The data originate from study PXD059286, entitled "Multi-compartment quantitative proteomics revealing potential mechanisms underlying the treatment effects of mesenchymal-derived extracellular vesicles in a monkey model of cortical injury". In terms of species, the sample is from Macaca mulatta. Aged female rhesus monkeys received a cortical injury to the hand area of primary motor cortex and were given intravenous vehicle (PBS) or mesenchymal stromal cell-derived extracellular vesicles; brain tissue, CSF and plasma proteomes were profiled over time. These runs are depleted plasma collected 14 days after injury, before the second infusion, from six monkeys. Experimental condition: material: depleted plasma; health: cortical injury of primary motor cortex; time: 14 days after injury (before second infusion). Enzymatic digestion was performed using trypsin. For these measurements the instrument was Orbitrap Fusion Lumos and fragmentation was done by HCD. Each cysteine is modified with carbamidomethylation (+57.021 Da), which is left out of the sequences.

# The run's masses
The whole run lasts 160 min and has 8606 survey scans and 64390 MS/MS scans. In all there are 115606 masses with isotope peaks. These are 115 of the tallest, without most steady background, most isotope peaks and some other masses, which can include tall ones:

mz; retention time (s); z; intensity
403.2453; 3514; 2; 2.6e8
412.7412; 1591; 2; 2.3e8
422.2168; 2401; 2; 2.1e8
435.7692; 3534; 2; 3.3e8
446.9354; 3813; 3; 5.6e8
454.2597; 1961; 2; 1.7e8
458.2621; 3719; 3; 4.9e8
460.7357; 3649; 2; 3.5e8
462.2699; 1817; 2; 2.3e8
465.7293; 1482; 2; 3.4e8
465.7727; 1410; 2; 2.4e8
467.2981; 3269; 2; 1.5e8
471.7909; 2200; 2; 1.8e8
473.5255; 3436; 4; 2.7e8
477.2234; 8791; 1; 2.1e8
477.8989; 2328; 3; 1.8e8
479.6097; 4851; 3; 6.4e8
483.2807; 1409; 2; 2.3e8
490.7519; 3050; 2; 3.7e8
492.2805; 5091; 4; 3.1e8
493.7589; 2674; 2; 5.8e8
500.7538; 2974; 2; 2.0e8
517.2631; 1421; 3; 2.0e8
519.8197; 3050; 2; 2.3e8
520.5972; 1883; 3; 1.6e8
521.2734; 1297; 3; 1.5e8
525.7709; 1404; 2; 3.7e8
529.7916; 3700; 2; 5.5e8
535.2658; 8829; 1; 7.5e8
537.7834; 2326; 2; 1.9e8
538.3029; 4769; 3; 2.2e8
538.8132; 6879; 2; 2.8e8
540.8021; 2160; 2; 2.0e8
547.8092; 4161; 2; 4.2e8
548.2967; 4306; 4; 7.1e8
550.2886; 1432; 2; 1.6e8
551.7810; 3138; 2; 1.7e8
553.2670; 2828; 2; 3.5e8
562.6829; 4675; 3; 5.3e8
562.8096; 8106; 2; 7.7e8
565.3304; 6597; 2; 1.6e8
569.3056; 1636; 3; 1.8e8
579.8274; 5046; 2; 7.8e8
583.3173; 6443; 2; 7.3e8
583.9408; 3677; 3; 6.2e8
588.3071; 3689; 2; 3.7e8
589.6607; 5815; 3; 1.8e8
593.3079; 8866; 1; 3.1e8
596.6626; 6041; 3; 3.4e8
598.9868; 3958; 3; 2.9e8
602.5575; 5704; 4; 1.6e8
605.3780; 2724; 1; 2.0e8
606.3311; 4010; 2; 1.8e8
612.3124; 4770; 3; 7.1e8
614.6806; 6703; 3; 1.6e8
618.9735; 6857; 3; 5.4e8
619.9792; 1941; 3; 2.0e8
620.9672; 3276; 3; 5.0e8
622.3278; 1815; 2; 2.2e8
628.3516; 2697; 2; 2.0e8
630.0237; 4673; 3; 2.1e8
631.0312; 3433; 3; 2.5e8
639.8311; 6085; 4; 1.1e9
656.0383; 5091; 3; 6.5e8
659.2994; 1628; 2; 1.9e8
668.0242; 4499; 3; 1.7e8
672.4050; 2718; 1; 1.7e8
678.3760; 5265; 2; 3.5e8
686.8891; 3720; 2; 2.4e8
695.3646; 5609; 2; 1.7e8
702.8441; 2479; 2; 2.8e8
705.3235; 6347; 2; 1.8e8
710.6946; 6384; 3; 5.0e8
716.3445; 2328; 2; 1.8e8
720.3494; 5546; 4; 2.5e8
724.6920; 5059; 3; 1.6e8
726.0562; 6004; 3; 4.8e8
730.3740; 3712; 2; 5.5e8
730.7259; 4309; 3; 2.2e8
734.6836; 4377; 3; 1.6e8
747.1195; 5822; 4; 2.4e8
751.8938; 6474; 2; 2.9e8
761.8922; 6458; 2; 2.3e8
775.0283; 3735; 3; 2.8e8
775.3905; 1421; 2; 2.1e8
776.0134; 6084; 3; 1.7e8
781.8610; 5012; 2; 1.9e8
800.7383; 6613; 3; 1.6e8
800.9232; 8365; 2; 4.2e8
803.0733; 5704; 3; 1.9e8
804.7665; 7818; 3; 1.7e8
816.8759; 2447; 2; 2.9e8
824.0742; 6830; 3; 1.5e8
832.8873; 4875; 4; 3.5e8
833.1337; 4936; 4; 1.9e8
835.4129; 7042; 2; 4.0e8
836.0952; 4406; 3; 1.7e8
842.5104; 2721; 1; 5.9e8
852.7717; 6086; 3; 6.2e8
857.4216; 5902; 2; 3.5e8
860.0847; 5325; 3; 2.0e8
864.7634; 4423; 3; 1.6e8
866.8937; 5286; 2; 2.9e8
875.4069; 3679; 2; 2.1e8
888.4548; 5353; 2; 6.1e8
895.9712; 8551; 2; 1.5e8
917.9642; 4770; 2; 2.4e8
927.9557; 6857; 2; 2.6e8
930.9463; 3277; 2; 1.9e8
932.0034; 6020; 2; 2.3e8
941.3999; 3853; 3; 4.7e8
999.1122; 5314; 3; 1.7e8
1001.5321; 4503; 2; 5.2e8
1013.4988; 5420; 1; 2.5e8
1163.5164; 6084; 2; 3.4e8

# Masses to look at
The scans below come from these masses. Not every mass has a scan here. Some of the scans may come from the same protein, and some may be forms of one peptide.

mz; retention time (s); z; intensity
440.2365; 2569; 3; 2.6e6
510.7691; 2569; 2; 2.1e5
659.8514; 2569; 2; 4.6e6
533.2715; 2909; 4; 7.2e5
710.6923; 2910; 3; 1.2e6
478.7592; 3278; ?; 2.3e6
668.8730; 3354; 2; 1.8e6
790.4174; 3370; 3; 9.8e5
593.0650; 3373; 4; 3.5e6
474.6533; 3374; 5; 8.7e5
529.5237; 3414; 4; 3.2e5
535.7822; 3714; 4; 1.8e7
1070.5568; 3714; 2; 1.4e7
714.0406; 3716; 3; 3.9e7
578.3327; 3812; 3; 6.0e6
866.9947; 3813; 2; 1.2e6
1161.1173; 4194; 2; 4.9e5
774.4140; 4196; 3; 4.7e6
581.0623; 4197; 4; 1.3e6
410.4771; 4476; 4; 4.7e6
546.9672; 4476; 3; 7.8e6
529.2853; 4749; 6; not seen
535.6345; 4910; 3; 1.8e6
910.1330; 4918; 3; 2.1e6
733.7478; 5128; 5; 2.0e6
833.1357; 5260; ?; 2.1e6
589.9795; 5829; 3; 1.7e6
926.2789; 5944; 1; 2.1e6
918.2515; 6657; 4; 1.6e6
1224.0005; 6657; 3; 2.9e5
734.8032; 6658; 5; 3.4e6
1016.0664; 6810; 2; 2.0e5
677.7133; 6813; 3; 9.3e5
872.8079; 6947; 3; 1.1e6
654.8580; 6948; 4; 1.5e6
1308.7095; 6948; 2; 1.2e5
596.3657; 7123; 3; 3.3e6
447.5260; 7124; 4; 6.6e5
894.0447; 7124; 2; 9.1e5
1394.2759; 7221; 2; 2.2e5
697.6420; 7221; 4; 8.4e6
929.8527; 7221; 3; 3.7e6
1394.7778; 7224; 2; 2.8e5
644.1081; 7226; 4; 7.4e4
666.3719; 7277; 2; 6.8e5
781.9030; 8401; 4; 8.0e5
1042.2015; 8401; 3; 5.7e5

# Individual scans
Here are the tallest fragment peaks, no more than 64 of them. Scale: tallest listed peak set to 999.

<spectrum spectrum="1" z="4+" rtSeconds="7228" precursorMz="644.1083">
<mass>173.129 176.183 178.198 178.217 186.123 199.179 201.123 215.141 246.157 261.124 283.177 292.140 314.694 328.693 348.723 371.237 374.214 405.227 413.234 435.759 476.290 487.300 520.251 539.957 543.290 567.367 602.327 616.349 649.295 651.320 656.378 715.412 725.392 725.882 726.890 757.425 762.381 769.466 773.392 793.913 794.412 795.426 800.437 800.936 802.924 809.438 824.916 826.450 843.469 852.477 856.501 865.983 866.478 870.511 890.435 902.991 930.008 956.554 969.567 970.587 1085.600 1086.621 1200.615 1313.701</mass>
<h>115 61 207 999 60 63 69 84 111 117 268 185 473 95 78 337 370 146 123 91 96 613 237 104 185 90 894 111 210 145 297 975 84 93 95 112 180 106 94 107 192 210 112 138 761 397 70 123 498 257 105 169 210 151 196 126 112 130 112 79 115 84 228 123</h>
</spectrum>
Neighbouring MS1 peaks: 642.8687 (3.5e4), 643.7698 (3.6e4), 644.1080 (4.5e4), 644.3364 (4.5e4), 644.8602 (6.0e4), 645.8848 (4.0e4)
Rank 1: PGKPYILTVPGHLDEIQLDIQAR
Confidence: 0.99
Fragment annotation: 173.129 int TV-CO, 186.123 int GK, 201.123 int TV, 215.141 int LT, 246.157 y2, 261.124 int PY, 283.177 b3, 292.140 int PGH, 328.693 b6++, 374.214 y3, 405.227 int PGHL, 413.234 y7-H2O++, 435.759 b8++, 476.290 b9-H2O++, 487.300 y4, 520.251 int PGHLD, 539.957 b15+++, 543.290 b5, 602.327 y5, 649.295 int PGHLDE, 656.378 b6, 715.412 y6, 725.882 y12++, 769.466 b7, 793.913 y14-H2O++, 794.412 y14-NH3++, 800.437 b22+++, 802.924 y14++, 809.438 b15++, 826.450 y7-NH3, 843.469 y7, 865.983 b16++, 866.478 b16++ 13C, 870.511 b8, 902.991 y16++, 930.008 b17++, 956.554 y8, 1085.600 y9, 1200.615 y10, 1313.701 y11

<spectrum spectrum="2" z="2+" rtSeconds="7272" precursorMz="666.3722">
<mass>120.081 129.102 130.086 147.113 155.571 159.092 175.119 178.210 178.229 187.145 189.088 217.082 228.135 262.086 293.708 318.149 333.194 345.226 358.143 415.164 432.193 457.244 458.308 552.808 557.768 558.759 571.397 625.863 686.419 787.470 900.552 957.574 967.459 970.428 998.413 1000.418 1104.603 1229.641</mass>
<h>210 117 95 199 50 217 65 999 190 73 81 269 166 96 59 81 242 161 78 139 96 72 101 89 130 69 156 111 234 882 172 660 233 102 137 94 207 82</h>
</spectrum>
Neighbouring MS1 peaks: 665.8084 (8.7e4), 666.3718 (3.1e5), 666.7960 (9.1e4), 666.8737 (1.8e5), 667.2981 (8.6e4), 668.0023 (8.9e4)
Rank 1: LNM(ox)GITDLLGLR
Confidence: 0.99
Fragment annotation: 175.119 y1, 189.088 int TD-CO, 217.082 int TD, 228.135 b2, 262.086 int NM(ox), 318.149 int M(ox)GI, 345.226 y3, 358.143 b3-NH3, 415.164 b4-NH3, 432.193 b4, 458.308 y4, 552.808 y10++, 571.397 y5, 686.419 y6, 787.470 y7, 900.552 y8, 957.574 y9, 1104.603 y10

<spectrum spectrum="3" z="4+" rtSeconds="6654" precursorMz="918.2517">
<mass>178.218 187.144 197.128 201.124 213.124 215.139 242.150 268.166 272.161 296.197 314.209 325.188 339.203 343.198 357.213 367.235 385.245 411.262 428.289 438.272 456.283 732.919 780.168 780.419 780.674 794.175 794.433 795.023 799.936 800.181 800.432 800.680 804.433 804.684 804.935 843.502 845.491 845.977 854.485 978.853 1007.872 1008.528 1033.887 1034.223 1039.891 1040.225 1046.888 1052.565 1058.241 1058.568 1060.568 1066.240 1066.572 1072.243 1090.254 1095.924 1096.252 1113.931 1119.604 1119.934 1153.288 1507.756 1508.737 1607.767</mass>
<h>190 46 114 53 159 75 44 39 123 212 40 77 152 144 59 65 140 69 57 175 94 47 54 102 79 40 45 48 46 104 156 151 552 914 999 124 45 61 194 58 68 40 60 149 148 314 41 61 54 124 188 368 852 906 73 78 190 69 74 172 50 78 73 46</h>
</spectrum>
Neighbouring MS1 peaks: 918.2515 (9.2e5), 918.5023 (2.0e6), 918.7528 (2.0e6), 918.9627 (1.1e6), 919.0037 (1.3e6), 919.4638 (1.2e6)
Rank 1: LTVAAPPSGGPGFLSIERPDSRPPRVGDTLNLNLR
Confidence: 0.90
Fragment annotation: 187.144 a2, 197.128 b2-H2O, 215.139 b2, 242.150 int VAA, 272.161 int TVA, 296.197 b3-H2O, 314.209 b3, 339.203 int VAAP, 343.198 int TVAA, 367.235 b4-H2O, 385.245 b4, 428.289 a5, 438.272 b5-H2O, 456.283 b5, 732.919 y13++, 843.502 y7, 845.977 y15-NH3++, 854.485 y15++, 1039.891 y29+++, 1040.225 y29+++ 13C, 1052.565 b31+++, 1072.243 y30+++, 1090.254 b32+++, 1095.924 y31+++, 1096.252 y31+++ 13C, 1119.604 y32+++, 1119.934 y32+++ 13C

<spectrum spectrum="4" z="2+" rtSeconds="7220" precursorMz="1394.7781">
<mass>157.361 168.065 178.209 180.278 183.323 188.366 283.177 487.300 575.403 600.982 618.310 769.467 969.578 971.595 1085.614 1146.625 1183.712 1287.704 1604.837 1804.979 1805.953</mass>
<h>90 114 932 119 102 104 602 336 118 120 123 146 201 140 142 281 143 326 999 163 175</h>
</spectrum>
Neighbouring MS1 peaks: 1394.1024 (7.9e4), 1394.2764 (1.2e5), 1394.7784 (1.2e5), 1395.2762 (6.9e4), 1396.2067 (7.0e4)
Rank 1: ITPGKPYILTVPGHLDEIQLDIQAR as its M+1 isotope
Confidence: 0.60
Fragment annotation: 283.177 int PGK, 487.300 y4, 1085.614 y9, 1183.712 b11, 1604.837 y14, 1804.979 y16

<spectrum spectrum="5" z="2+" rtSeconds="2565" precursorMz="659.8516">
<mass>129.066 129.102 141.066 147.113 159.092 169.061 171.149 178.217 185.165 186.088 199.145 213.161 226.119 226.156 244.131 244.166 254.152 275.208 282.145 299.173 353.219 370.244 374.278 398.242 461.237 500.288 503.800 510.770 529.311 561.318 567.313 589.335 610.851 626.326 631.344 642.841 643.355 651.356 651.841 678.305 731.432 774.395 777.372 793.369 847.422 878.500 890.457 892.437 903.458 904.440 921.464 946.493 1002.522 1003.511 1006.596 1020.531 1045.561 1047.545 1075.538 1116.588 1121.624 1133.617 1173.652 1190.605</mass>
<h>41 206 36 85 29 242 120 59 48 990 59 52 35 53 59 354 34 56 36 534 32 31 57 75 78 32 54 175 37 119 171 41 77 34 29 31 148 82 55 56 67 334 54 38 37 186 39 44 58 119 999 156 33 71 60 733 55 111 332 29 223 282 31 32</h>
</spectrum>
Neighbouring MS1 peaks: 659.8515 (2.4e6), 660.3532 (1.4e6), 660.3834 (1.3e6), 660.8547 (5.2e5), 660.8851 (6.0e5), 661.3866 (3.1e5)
Rank 1: GQIVFMNREPK
Confidence: 0.99
Fragment annotation: 129.102 y1-H2O, 147.113 y1, 169.061 b2-NH3, 185.165 int IV-CO, 186.088 b2, 213.161 int IV, 226.156 y2-H2O, 244.166 y2, 282.145 b3-NH3, 299.173 b3, 370.244 a4, 398.242 b4, 461.237 y7++, 510.770 y8++, 529.311 y4, 567.313 y9++, 626.326 y5-NH3, 631.344 y10++, 643.355 y5, 774.395 y6, 903.458 y7-H2O, 904.440 y7-NH3, 921.464 y7, 946.493 b8, 1002.522 y8-H2O, 1003.511 y8-NH3, 1020.531 y8, 1047.545 a9, 1075.538 b9, 1116.588 y9-NH3, 1133.617 y9
Looks chimeric with: VVDKFLEDVKK (2+, m/z 660.38): 199.145 b2, 275.208 y2, 374.278 y3, 589.335 b5, 731.432 y6, 878.500 y7, 1006.596 y8, 1045.561 b9, 1121.624 y9, 1173.652 b10

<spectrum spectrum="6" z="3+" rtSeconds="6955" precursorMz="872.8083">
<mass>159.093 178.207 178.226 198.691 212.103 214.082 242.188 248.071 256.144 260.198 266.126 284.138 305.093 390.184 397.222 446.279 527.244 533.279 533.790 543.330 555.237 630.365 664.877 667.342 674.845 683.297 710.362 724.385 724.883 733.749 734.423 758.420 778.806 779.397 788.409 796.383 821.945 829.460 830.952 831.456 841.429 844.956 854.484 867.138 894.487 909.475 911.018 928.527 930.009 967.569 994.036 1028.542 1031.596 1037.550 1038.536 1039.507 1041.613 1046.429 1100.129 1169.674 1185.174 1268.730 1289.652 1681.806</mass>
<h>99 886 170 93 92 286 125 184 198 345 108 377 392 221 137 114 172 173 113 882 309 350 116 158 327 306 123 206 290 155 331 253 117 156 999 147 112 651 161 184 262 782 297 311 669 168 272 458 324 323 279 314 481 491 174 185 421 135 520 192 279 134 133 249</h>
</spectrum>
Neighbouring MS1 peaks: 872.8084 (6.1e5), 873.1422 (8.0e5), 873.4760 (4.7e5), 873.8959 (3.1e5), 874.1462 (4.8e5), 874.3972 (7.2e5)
Rank 1: SCGLHQLLRGPEVQLVAQSPWLK
Confidence: 0.99
Fragment annotation: 159.093 Imm-W, 242.188 y2-H2O, 248.071 b2, 256.144 int PW-CO, 260.198 y2, 266.126 int HQ, 284.138 int PW, 305.093 b3, 390.184 b7-NH3++, 446.279 y3, 527.244 a5, 543.330 y4, 555.237 b5, 630.365 y5, 674.845 b12++, 683.297 b6, 724.385 b13++, 724.883 b13++ 13C, 758.420 y6, 779.397 b14-H2O++, 788.409 b14++, 796.383 b7, 829.460 y7, 844.956 b15++, 854.484 y15++, 867.138 prec-NH3+++, 894.487 b16++, 909.475 b8, 911.018 y16++, 928.527 y8, 930.009 b17++, 967.569 y17++, 994.036 b18++, 1028.542 b19-H2O++, 1031.596 y18++, 1037.550 b19++, 1041.613 y9, 1100.129 y19++, 1169.674 y10, 1185.174 y21++, 1268.730 y11

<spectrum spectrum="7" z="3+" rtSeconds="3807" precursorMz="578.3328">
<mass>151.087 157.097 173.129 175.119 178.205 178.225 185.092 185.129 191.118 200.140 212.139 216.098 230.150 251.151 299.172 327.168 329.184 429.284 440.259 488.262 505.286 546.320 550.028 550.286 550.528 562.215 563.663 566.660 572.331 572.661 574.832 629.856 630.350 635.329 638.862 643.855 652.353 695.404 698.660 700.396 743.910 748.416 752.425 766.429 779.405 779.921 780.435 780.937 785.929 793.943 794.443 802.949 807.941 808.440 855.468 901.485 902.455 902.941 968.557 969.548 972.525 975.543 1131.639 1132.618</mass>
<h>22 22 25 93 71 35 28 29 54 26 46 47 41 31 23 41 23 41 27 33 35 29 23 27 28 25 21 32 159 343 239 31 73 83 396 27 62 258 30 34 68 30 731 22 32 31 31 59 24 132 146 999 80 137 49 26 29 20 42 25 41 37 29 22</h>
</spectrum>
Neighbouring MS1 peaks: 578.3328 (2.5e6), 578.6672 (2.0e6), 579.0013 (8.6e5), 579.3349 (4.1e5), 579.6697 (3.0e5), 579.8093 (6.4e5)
Rank 1: KTNIQGVNLLFSSRR
Confidence: 0.99
Fragment annotation: 157.097 int GV, 175.119 y1, 212.139 b2-H2O, 216.098 int TN, 230.150 b2, 299.172 int IQG, 327.168 b3-NH3, 329.184 int TNI, 488.262 y4-NH3, 505.286 y4, 546.320 y9++, 572.331 prec-H2O+++, 572.661 prec-NH3+++, 574.832 y10++, 629.856 y11-H2O++, 630.350 y11-NH3++, 635.329 y5-NH3, 638.862 y11++, 652.353 y5, 695.404 y12++, 743.910 y13-NH3++, 748.416 y6-NH3, 752.425 y13++, 793.943 y14-H2O++, 794.443 y14-NH3++, 802.949 y14++, 855.468 b8, 968.557 b9, 975.543 y8-NH3, 1131.639 y10-NH3

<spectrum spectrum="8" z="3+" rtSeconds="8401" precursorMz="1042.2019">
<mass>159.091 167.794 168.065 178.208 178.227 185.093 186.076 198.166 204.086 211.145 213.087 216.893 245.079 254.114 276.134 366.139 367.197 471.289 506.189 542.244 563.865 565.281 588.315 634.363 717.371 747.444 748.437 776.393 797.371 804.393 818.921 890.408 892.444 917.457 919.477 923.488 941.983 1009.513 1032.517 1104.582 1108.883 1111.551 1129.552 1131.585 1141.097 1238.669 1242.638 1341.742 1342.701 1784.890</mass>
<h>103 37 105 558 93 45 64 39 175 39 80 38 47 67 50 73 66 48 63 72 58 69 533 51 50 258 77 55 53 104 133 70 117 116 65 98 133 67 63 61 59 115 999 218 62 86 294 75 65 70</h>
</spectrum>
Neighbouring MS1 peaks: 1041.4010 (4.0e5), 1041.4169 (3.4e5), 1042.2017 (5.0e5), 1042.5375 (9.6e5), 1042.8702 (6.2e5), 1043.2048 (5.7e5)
Rank 1: KKDVYLPSSIFQDDFVIPDISEPGTWK
Confidence: 0.90
Fragment annotation: 159.091 Imm-W, 185.093 int PS, 211.145 int LP, 213.087 int PD, 276.134 int FQ, 471.289 b4, 506.189 int FQDD, 542.244 int PDISE, 565.281 y10++, 588.315 y5, 634.363 b5, 747.444 b6, 804.393 y7, 818.921 b14++, 892.444 b15++, 917.457 y8, 941.983 b16++, 1032.517 y9, 1104.582 b19++, 1111.551 y10-H2O, 1129.552 y10, 1242.638 y11

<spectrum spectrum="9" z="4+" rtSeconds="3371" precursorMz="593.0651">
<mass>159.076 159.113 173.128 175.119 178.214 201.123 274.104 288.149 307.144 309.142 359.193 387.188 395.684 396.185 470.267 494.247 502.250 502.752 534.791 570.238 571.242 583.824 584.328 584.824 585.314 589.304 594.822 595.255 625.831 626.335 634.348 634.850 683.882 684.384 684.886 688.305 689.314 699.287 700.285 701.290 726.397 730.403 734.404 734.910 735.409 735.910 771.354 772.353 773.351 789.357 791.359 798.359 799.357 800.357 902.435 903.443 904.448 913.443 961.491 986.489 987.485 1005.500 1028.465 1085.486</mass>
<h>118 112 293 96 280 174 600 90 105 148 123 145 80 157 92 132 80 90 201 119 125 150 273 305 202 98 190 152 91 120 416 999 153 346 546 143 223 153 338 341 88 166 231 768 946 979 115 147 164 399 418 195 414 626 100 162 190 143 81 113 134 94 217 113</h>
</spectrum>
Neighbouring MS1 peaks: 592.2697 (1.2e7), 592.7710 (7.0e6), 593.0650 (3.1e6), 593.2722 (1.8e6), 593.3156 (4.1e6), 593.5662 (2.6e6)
Rank 1: MRPSTDTITVTVENSHGLRVR
Confidence: 0.90
Fragment annotation: 175.119 y1, 288.149 b2, 502.250 b9++, 502.752 b9++ 13C, 583.824 y10++, 625.831 y11-NH3++, 626.335 y11-NH3++ 13C, 634.348 y11++, 683.882 y12++, 688.305 b6, 734.404 y13++, 789.357 b7, 902.435 b8

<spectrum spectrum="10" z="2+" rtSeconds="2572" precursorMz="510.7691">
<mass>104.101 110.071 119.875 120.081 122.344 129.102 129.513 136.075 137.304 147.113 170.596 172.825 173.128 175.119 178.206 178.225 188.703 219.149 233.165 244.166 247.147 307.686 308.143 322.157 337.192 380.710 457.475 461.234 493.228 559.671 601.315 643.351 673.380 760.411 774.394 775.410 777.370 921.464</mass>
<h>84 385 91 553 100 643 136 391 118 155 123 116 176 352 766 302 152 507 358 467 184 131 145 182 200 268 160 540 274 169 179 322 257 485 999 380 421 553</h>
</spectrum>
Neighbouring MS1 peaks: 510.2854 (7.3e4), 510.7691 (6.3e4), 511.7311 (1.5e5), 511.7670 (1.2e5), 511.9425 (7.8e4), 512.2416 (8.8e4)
Relative to scan 5, the neutral mass is about 298.16 Da lighter. The two peak together, so the shorter may have broken off the longer in the ion source. The peaks in common include scan 5's y1, y2, y5, y6, y7 and y7++. Moved by the same mass: that scan's b9 to 777.370 (b6 here).
Rank 1: VFMNREPK
Confidence: 0.99
Fragment annotation: 120.081 Imm-F, 129.102 y1-H2O, 147.113 y1, 219.149 a2, 244.166 y2, 247.147 b2, 461.234 y7++, 643.351 y5, 774.394 y6, 777.370 b6, 921.464 y7

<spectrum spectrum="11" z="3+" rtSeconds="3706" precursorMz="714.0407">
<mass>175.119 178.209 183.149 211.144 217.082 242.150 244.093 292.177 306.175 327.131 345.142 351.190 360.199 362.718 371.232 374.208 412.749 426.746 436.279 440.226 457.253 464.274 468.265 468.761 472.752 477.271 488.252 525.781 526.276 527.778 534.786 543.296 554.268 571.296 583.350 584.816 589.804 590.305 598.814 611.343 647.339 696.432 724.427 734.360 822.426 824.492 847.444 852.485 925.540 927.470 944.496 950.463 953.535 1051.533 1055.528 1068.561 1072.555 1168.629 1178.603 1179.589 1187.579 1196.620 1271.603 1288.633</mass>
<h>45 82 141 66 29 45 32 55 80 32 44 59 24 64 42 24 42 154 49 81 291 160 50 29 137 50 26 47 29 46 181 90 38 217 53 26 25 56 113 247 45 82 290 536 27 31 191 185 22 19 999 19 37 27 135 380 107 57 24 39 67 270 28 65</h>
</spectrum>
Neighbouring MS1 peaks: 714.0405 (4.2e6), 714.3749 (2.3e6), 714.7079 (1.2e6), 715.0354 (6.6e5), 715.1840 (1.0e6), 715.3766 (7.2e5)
Rank 1: RGHLFLQTDQPIYNPGQR
Confidence: 0.99
Fragment annotation: 175.119 y1, 183.149 int PI-CO, 211.144 int PI, 217.082 int TD, 242.150 int LQ, 244.093 int DQ, 306.175 b5++, 327.131 int QTD-H2O, 345.142 int QTD, 351.190 b3, 360.199 y3, 362.718 b6++, 374.208 int PIY, 426.746 b7++, 436.279 a4, 440.226 y4-NH3, 457.253 y4, 464.274 b4, 468.265 b8-H2O++, 468.761 b8-NH3++, 472.752 y8++, 477.271 b8++, 488.252 int PIYN, 525.781 b9-H2O++, 526.276 b9-NH3++, 534.786 b9++, 554.268 y5-NH3, 571.296 y5, 583.350 a5, 589.804 b10-H2O++, 590.305 b10-NH3++, 598.814 b10++, 611.343 b5, 647.339 b11++, 696.432 a6, 724.427 b6, 734.360 y6, 824.492 a7, 847.444 y7, 852.485 b7, 925.540 a8, 927.470 y8-NH3, 944.496 y8, 953.535 b8, 1051.533 b9-NH3, 1055.528 y9-NH3, 1068.561 b9, 1072.555 y9, 1168.629 a10, 1178.603 b10-H2O, 1179.589 b10-NH3, 1187.579 y10, 1196.620 b10, 1271.603 y11-NH3, 1288.633 y11

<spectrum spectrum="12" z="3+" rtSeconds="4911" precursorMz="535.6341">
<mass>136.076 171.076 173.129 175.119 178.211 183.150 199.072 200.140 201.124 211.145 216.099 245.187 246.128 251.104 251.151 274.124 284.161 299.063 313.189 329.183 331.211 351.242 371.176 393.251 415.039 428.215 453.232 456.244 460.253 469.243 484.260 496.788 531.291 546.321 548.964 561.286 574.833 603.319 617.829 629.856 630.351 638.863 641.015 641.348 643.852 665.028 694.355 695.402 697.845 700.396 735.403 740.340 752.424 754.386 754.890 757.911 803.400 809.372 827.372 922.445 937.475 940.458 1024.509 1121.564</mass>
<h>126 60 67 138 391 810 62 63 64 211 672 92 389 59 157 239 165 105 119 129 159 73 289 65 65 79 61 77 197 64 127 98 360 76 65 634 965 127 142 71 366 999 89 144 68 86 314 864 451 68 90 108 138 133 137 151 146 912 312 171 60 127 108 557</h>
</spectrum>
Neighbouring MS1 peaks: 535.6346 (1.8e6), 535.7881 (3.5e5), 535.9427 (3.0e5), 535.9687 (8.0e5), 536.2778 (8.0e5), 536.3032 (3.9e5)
Relative to scan 7, the neutral mass is about 128.10 Da lighter. The peaks in common include that scan's y1, y9++, y10++, y11++, y12++ and y13++.
Rank 1: TNIQGVNLLFSSRR
Confidence: 0.99
Fragment annotation: 175.119 y1, 199.072 b2-NH3, 216.099 b2, 329.183 b3, 496.788 y8++, 546.321 y9++, 574.833 y10++, 629.856 y11-H2O++, 630.351 y11-NH3++, 638.863 y11++, 695.402 y12++, 752.424 y13++

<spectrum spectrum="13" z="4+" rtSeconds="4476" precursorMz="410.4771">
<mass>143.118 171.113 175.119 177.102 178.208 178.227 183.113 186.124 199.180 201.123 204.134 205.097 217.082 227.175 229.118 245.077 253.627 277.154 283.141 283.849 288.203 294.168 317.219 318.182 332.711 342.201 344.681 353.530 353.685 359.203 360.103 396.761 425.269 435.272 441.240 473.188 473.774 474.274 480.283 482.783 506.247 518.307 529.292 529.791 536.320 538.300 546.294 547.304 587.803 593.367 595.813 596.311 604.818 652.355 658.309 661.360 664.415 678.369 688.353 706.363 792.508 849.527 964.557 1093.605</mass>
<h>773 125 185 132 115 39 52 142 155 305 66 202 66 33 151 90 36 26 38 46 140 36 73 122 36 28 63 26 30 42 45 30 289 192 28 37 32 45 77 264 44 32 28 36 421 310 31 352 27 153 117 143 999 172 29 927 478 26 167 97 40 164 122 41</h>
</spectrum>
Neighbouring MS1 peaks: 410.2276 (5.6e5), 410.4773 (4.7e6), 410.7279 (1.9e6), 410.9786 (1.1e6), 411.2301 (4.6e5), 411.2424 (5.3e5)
Rank 1: FGLLDEDGKKTFLR
Confidence: 0.99
Fragment annotation: 143.118 int GL-CO, 171.113 int GL, 175.119 y1, 177.102 a2, 186.124 int GK, 199.180 int LL-CO, 205.097 b2, 217.082 int DE-CO, 227.175 int LL, 245.077 int DE, 283.849 y7+++, 288.203 y2, 318.182 b3, 332.711 y5++, 360.103 int DED, 396.761 y6++, 425.269 y7++, 435.272 y3, 441.240 y11+++, 473.188 int LDED, 473.774 y8-H2O++, 474.274 y8-NH3++, 482.783 y8++, 518.307 y4-H2O, 536.320 y4, 538.300 y9-H2O++, 546.294 b5, 547.304 y9++, 595.813 y10-H2O++, 596.311 y10-H2O++ 13C, 604.818 y10++, 652.355 y11-H2O++, 661.360 y11++, 664.415 y5, 792.508 y6, 849.527 y7, 964.557 y8, 1093.605 y9
Looks chimeric with: DLLYIGK (2+, m/z 411.24): 204.134 y2, 229.118 b2, 317.219 y3, 342.201 b3, 480.283 y4, 593.367 y5

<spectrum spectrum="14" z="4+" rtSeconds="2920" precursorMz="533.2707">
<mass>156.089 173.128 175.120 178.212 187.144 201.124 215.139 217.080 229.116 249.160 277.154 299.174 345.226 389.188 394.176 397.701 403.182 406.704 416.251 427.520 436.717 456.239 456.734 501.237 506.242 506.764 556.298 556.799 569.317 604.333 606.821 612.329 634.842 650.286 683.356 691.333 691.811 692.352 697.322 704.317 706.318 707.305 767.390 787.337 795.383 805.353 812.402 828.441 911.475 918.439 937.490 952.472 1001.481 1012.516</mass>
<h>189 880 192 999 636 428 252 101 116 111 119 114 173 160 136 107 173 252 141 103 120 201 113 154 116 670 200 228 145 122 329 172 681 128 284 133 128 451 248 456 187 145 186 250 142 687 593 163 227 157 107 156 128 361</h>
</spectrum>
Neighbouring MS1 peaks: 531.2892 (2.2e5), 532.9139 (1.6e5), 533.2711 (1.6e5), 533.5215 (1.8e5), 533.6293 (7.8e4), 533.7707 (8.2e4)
Rank 1: M(ox)RPSTDTITVTVENSHGLR
Confidence: 0.99
Fragment annotation: 173.128 int TV-CO, 175.120 y1, 187.144 int TI-CO, 201.124 int TV, 215.139 int TI, 345.226 y3, 394.176 b7-H2O++, 397.701 y7-H2O++, 403.182 b7++, 406.704 y7++, 456.239 y8++, 501.237 b9-H2O++, 506.764 y9++, 556.298 y10++, 556.799 y10++ 13C, 569.317 y5, 606.821 y11++, 683.356 y6, 787.337 b7-H2O, 795.383 y7-NH3, 805.353 b7, 812.402 y7, 911.475 y8, 918.439 b8, 1001.481 b9-H2O, 1012.516 y9

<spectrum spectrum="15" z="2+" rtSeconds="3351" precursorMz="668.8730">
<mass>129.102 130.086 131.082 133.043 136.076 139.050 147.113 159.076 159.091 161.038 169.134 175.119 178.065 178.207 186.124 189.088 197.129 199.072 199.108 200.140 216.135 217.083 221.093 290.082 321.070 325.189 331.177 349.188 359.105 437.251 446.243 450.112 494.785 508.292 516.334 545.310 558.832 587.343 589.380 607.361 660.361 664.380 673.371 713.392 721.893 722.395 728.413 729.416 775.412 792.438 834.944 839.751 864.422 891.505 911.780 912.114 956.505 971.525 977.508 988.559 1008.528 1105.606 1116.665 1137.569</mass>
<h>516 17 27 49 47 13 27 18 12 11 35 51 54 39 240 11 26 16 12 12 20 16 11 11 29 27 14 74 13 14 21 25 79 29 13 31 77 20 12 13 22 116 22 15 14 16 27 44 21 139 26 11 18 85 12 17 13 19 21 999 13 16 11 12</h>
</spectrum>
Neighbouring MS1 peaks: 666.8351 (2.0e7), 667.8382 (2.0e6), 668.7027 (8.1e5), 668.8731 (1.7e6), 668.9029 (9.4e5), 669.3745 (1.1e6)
Rank 1: YGKPVQGVAYVR
Confidence: 0.99
Fragment annotation: 136.076 Imm-Y, 169.134 int PV-CO, 175.119 y1, 186.124 int GK, 197.129 int PV, 221.093 b2, 325.189 int PVQ, 331.177 b3-H2O, 349.188 b3, 437.251 y3, 446.243 b4, 494.785 y9++, 508.292 y4, 545.310 b5, 558.832 y10++, 587.343 y11++, 607.361 y5, 660.361 prec-NH3++, 664.380 y6, 673.371 b6, 775.412 y7-NH3, 792.438 y7, 891.505 y8, 971.525 y9-NH3, 988.559 y9, 1116.665 y10

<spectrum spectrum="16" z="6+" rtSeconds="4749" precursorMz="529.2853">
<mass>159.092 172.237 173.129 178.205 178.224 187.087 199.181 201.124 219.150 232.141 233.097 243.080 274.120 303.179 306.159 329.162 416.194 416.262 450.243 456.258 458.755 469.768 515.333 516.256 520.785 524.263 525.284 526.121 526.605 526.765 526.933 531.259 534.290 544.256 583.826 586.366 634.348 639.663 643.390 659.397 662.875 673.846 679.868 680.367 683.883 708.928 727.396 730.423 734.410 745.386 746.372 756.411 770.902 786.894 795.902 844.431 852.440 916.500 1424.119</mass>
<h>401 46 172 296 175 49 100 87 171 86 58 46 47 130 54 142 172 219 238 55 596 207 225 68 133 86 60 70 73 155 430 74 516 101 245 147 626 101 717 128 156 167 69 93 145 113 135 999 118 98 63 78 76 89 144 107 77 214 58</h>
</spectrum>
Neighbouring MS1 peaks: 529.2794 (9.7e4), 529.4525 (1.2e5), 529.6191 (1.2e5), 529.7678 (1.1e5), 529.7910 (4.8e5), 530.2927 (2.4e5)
Compared with scan 9, this peptide measures about 801.44 Da heavier. Recurring here: that scan's y10++, y11++, y12++ and y13++.
Rank 1: VFALDQKMRPSTDTITVTVENSHGLRVR
Confidence: 0.90
Fragment annotation: 219.150 a2, 456.258 y12+++, 469.768 y8++, 525.284 y9-H2O++, 534.290 y9++, 583.826 y10++, 634.348 y11++, 683.883 y12++, 734.410 y13++, 745.386 b13++, 786.894 b14-H2O++, 795.902 b14++, 852.440 b15++
Looks chimeric with: AAWSGAVLAGR (2+, m/z 529.79): 232.141 y2, 303.179 y3, 329.162 b3, 416.194 b4, 416.262 y4, 515.333 y5, 544.256 b6, 586.366 y6, 643.390 y7, 730.423 y8, 756.411 b8, 916.500 y9

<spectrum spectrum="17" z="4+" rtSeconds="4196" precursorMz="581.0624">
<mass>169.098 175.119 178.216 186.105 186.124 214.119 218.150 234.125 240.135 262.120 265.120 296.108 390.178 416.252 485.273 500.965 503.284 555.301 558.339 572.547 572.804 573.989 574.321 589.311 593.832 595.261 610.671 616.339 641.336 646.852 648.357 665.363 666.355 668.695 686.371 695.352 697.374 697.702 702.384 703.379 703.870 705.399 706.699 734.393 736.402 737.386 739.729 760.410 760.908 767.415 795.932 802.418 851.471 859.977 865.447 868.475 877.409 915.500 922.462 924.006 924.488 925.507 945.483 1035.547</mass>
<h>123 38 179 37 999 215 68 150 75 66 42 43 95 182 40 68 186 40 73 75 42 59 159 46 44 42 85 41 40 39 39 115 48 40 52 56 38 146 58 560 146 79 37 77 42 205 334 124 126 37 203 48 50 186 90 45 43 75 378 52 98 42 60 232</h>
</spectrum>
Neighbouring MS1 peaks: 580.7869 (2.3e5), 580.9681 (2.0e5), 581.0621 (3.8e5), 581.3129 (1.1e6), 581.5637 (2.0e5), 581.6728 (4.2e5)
Rank 1: NVNFQKAINEKLGQYASPTAK
Confidence: 0.99
Fragment annotation: 186.124 a2, 214.119 b2, 218.150 y2, 234.125 int NF-CO, 262.120 int NF, 390.178 int NFQ, 416.252 y4, 485.273 y5-H2O, 503.284 y5, 574.321 y6, 616.339 y17+++, 646.852 y12++, 665.363 y18+++, 695.352 y13-NH3++, 703.379 y19+++, 703.870 y13++, 736.402 y20+++, 737.386 y7, 760.410 y14++, 760.908 y14++ 13C, 795.932 y15++, 802.418 b7, 851.471 y16-NH3++, 859.977 y16++, 865.447 y8, 915.500 b8, 922.462 y9, 924.006 y17++, 1035.547 y10

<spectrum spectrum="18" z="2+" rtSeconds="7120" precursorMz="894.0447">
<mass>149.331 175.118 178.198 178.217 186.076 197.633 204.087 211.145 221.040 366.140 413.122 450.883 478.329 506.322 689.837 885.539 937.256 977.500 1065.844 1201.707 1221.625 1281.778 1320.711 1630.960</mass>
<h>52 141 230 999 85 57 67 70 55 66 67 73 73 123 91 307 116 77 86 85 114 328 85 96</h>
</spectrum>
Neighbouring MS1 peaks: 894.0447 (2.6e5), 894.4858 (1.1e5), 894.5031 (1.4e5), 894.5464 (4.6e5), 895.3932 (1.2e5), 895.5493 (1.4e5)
Rank 1: RHLVPGAPFLLQALVR
Confidence: 0.90
Fragment annotation: 175.118 y1, 506.322 b4, 885.539 prec-NH3++, 1201.707 b11, 1281.778 y12, 1630.960 y15

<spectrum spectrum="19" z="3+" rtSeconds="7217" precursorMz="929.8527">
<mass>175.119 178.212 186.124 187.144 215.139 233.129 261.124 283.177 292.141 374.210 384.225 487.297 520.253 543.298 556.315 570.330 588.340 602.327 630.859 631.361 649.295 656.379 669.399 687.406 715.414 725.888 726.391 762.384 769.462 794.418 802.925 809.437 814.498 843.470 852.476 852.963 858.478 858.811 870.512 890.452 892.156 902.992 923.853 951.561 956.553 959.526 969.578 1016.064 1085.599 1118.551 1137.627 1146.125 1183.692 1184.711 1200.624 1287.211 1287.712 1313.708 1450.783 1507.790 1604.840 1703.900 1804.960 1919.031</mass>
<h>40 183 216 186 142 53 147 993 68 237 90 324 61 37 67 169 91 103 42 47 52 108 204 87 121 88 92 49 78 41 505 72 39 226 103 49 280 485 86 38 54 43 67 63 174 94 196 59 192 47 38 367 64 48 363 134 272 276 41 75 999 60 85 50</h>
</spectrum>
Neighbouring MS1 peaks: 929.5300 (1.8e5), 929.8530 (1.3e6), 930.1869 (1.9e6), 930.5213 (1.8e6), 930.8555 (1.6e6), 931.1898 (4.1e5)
Relative to scan 1, this peptide measures about 214.13 Da heavier. Shared peaks include that scan's y7, y8, y9, y10, y11, y12++, y14++ and y16++. Shifted by that mass: scan 1's b6 to 870.512 (b8 here).
Rank 1: ITPGKPYILTVPGHLDEIQLDIQAR
Confidence: 0.99
Fragment annotation: 175.119 y1, 186.124 int GK, 187.144 a2, 215.139 b2, 233.129 int PY-CO, 261.124 int PY, 283.177 int PGK, 292.141 int PGH, 374.210 int PYI, 384.225 int TPGK, 487.297 y4, 520.253 int PGHLD, 543.298 y9++, 588.340 int PYILT, 602.327 y5, 649.295 int PGHLDE, 656.379 int PGKPYI, 669.399 b13++, 687.406 int PYILTV, 715.414 y6, 725.888 y12++, 726.391 y12++ 13C, 794.418 y14-NH3++, 802.925 y14++, 843.470 y7, 858.478 y23+++, 858.811 y23+++ 13C, 870.512 b8, 892.156 y24+++, 902.992 y16++, 923.853 prec-H2O+++, 956.553 y8, 959.526 y17++, 1016.064 y18++, 1085.599 y9, 1146.125 y20++, 1200.624 y10, 1287.211 y23++, 1287.712 y23++ 13C, 1313.708 y11, 1450.783 y12, 1507.790 y13, 1604.840 y14, 1703.900 y15, 1804.960 y16

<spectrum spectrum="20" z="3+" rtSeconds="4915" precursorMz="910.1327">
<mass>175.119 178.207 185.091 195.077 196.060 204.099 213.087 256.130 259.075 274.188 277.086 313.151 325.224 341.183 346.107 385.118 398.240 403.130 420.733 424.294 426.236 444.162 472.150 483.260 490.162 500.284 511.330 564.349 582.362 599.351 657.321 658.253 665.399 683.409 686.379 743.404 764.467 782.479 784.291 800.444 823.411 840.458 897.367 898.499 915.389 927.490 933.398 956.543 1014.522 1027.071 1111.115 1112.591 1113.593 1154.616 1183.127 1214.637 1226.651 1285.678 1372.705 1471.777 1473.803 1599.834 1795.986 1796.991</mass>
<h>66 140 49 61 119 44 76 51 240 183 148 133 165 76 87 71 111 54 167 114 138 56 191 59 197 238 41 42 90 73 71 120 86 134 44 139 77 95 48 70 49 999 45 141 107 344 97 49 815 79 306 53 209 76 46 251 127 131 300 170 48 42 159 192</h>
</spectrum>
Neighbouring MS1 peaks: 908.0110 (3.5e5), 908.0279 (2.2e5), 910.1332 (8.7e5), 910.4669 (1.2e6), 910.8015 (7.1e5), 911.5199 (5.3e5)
Rank 1: EM(ox)SGSPASGIPVKVSATVSSPGSVPEVR
Confidence: 0.99
Fragment annotation: 175.119 y1, 185.091 int SP, 213.087 b2-CH4SO, 256.130 int SPA, 259.075 b2-H2O, 274.188 y2, 277.086 b2, 313.151 int GSPA, 325.224 int PVK, 341.183 int PGSV, 346.107 b3-H2O, 403.130 b4-H2O, 420.733 y8++, 424.294 int PVKV, 426.236 int PASGI, 483.260 y4-NH3, 490.162 b5-H2O, 500.284 y4, 582.362 int PVKVSA, 599.351 y5, 658.253 b7-H2O, 686.379 y6, 743.404 y7, 800.444 y16++, 840.458 y8, 898.499 y18++, 915.389 b10-H2O, 927.490 y9, 933.398 b10, 1014.522 y10, 1027.071 y21++, 1111.115 y23++, 1113.593 y11, 1214.637 y12, 1226.651 y26++, 1285.678 y13, 1372.705 y14, 1471.777 y15, 1795.986 y18, 1796.991 y18 13C

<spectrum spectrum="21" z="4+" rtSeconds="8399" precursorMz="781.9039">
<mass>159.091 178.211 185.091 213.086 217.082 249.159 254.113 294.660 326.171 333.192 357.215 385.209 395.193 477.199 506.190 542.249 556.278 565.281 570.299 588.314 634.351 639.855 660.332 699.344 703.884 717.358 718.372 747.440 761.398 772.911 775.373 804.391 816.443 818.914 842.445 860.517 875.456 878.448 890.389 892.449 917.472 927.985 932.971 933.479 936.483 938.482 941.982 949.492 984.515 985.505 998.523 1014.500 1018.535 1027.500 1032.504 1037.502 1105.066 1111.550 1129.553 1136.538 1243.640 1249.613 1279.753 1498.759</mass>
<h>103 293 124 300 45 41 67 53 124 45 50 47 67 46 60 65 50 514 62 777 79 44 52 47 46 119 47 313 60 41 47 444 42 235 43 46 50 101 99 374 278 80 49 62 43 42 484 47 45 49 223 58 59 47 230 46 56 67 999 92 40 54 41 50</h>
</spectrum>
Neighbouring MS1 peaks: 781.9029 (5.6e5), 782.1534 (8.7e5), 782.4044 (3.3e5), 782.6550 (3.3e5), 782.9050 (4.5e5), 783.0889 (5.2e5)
Same neutral mass as scan 8, at another charge and at about the same time. The peaks in common include scan 8's b15++, b16++, y5, y7, y8, y9, y10 and y10++.
Rank 1: KKDVYLPSSIFQDDFVIPDISEPGTWK
Confidence: 0.99
Fragment annotation: 159.091 Imm-W, 185.091 int PS, 213.086 int PD, 217.082 int SE, 294.660 y5++, 326.171 int IPD, 333.192 y2, 385.209 int LPSS, 477.199 int DDFV, 506.190 int FQDD, 542.249 int PDISE, 556.278 y10-H2O++, 565.281 y10++, 570.299 y5-H2O, 588.314 y5, 634.351 b5, 639.855 b11++, 660.332 int PSSIFQ, 699.344 y6-H2O, 703.884 b12++, 717.358 y6, 747.440 b6, 761.398 b13++, 804.391 y7, 818.914 b14++, 892.449 b15++, 917.472 y8, 932.971 b16-H2O++, 933.479 b16-H2O++ 13C, 941.982 b16++, 998.523 b17++, 1032.504 y9, 1111.550 y10-H2O, 1129.553 y10, 1498.759 y26++

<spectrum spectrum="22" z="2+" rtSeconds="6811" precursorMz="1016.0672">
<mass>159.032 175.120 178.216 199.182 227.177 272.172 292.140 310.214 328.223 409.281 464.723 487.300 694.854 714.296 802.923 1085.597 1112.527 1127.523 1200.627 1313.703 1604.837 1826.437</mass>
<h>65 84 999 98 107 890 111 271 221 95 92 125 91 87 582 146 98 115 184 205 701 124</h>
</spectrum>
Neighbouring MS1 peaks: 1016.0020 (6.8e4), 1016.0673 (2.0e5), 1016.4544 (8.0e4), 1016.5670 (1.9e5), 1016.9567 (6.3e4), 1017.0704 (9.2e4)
Against scan 1, the neutral mass is about 542.28 Da lighter. Shared peaks include scan 1's y4, y9, y10, y11 and y14++. Moved by the same mass: that scan's b7 to 227.177 (b2 here), b8 to 328.223 (b3 here).
Rank 1: ILTVPGHLDEIQLDIQAR
Confidence: 0.90
Fragment annotation: 175.120 y1, 199.182 a2, 227.177 b2, 292.140 int PGH, 310.214 b3-H2O, 328.223 b3, 409.281 b4-H2O, 487.300 y4, 802.923 y14++, 1085.597 y9, 1200.627 y10, 1313.703 y11, 1604.837 y14

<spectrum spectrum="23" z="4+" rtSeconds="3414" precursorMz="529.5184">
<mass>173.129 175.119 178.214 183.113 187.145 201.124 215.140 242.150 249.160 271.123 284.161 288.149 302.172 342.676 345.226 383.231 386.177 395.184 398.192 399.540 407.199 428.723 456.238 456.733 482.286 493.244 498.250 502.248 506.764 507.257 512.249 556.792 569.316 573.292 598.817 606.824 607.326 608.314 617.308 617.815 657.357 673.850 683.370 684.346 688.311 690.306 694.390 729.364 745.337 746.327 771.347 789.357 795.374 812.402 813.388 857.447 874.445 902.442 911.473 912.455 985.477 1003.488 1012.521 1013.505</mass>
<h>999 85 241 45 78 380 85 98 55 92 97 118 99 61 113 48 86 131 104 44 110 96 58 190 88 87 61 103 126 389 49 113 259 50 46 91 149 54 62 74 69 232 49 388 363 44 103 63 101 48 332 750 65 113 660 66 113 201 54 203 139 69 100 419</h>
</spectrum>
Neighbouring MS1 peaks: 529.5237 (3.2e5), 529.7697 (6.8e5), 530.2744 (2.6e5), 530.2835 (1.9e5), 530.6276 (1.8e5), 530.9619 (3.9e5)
Compared with scan 14, the neutral mass is about 15.01 Da lighter. Recurring here: that scan's y1, y3 and y5.
Rank 1: MRPSTDTITVTVEN(deam)SHGLR
Confidence: 0.99
Fragment annotation: 173.129 int TV-CO, 175.119 y1, 183.113 int TV-H2O, 187.145 int TI-CO, 201.124 int TV, 215.140 int TI, 271.123 b2-NH3, 284.161 int TVT-H2O, 288.149 b2, 302.172 int TVT, 342.676 y6++, 345.226 y3, 386.177 b7-H2O++, 395.184 b7++, 398.192 y7-H2O++, 407.199 y7++, 456.733 y8++, 482.286 y4, 493.244 b9-H2O++, 498.250 y9-H2O++, 502.248 b9++, 507.257 y9++, 556.792 y10++, 569.316 y5, 684.346 y6, 688.311 b6, 771.347 b7-H2O, 789.357 b7, 795.374 y7-H2O, 813.388 y7, 874.445 a8, 902.442 b8, 912.455 y8, 985.477 b9-H2O, 1003.488 b9, 1013.505 y9

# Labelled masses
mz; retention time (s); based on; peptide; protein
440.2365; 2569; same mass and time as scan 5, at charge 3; GQIVFMNREPK; C4B
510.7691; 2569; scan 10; VFMNREPK; C4B
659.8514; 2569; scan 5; GQIVFMNREPK; C4B
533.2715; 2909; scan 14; M(ox)RPSTDTITVTVENSHGLR; C4B
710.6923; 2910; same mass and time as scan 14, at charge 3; M(ox)RPSTDTITVTVENSHGLR; C4B
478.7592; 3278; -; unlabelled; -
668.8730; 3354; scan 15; YGKPVQGVAYVR; C4B
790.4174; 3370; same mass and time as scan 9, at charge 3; MRPSTDTITVTVENSHGLRVR; C4B
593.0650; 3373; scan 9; MRPSTDTITVTVENSHGLRVR; C4B
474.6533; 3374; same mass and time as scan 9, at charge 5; MRPSTDTITVTVENSHGLRVR; C4B
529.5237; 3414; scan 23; MRPSTDTITVTVEN(deam)SHGLR; C4B
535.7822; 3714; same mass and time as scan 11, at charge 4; RGHLFLQTDQPIYNPGQR; C4B
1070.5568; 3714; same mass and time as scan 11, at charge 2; RGHLFLQTDQPIYNPGQR; C4B
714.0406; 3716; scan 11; RGHLFLQTDQPIYNPGQR; C4B
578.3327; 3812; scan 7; KTNIQGVNLLFSSRR; C4B
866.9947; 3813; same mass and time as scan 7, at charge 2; KTNIQGVNLLFSSRR; C4B
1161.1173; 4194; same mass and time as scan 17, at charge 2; NVNFQKAINEKLGQYASPTAK; C4B
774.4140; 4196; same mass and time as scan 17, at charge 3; NVNFQKAINEKLGQYASPTAK; C4B
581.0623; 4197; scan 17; NVNFQKAINEKLGQYASPTAK; C4B
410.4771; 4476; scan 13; FGLLDEDGKKTFLR; C4B
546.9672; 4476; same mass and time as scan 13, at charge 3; FGLLDEDGKKTFLR; C4B
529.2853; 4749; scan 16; VFALDQKMRPSTDTITVTVENSHGLRVR; C4B
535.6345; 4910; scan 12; TNIQGVNLLFSSRR; C4B
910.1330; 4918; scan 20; EM(ox)SGSPASGIPVKVSATVSSPGSVPEVR; C4B
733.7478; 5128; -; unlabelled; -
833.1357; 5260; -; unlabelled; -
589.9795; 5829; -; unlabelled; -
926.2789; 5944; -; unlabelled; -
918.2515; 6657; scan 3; LTVAAPPSGGPGFLSIERPDSRPPRVGDTLNLNLR; C4B
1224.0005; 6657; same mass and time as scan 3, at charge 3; LTVAAPPSGGPGFLSIERPDSRPPRVGDTLNLNLR; C4B
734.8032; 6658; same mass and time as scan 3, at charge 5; LTVAAPPSGGPGFLSIERPDSRPPRVGDTLNLNLR; C4B
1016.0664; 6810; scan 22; ILTVPGHLDEIQLDIQAR; C4B
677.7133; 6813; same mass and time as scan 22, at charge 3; ILTVPGHLDEIQLDIQAR; C4B
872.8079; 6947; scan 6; SCGLHQLLRGPEVQLVAQSPWLK; C4B
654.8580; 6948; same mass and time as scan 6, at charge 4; SCGLHQLLRGPEVQLVAQSPWLK; C4B
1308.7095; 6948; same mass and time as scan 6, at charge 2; SCGLHQLLRGPEVQLVAQSPWLK; C4B
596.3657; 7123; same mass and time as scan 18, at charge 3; RHLVPGAPFLLQALVR; C4B
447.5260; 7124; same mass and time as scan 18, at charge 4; RHLVPGAPFLLQALVR; C4B
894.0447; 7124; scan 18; RHLVPGAPFLLQALVR; C4B
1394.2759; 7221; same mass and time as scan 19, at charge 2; ITPGKPYILTVPGHLDEIQLDIQAR; C4B
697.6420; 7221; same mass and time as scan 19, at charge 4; ITPGKPYILTVPGHLDEIQLDIQAR; C4B
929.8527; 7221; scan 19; ITPGKPYILTVPGHLDEIQLDIQAR; C4B
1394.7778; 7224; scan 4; ITPGKPYILTVPGHLDEIQLDIQAR as its M+1 isotope (uncertain); C4B, if the peptide is right
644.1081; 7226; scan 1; PGKPYILTVPGHLDEIQLDIQAR; C4B
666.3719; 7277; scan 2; LNM(ox)GITDLLGLR; C4B
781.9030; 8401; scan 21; KKDVYLPSSIFQDDFVIPDISEPGTWK; C4B
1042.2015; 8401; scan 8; KKDVYLPSSIFQDDFVIPDISEPGTWK; C4B

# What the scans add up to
- Scans 1, 2, 3, 5, 6, 7, 8, 9, 10, 11, 12, 13, 14, 15, 16, 17, 18, 19, 20, 21, 22 and 23: 20 peptides of Complement C4-B preproprotein (C4B, H9YW54). These scans cover residues 96-118, 124-155, 160-214, 245-269, 272-297, 326-337, 376-419, 460-494, 513-523 and 680-700 of its 1744 residues. Scan 4 may belong here too.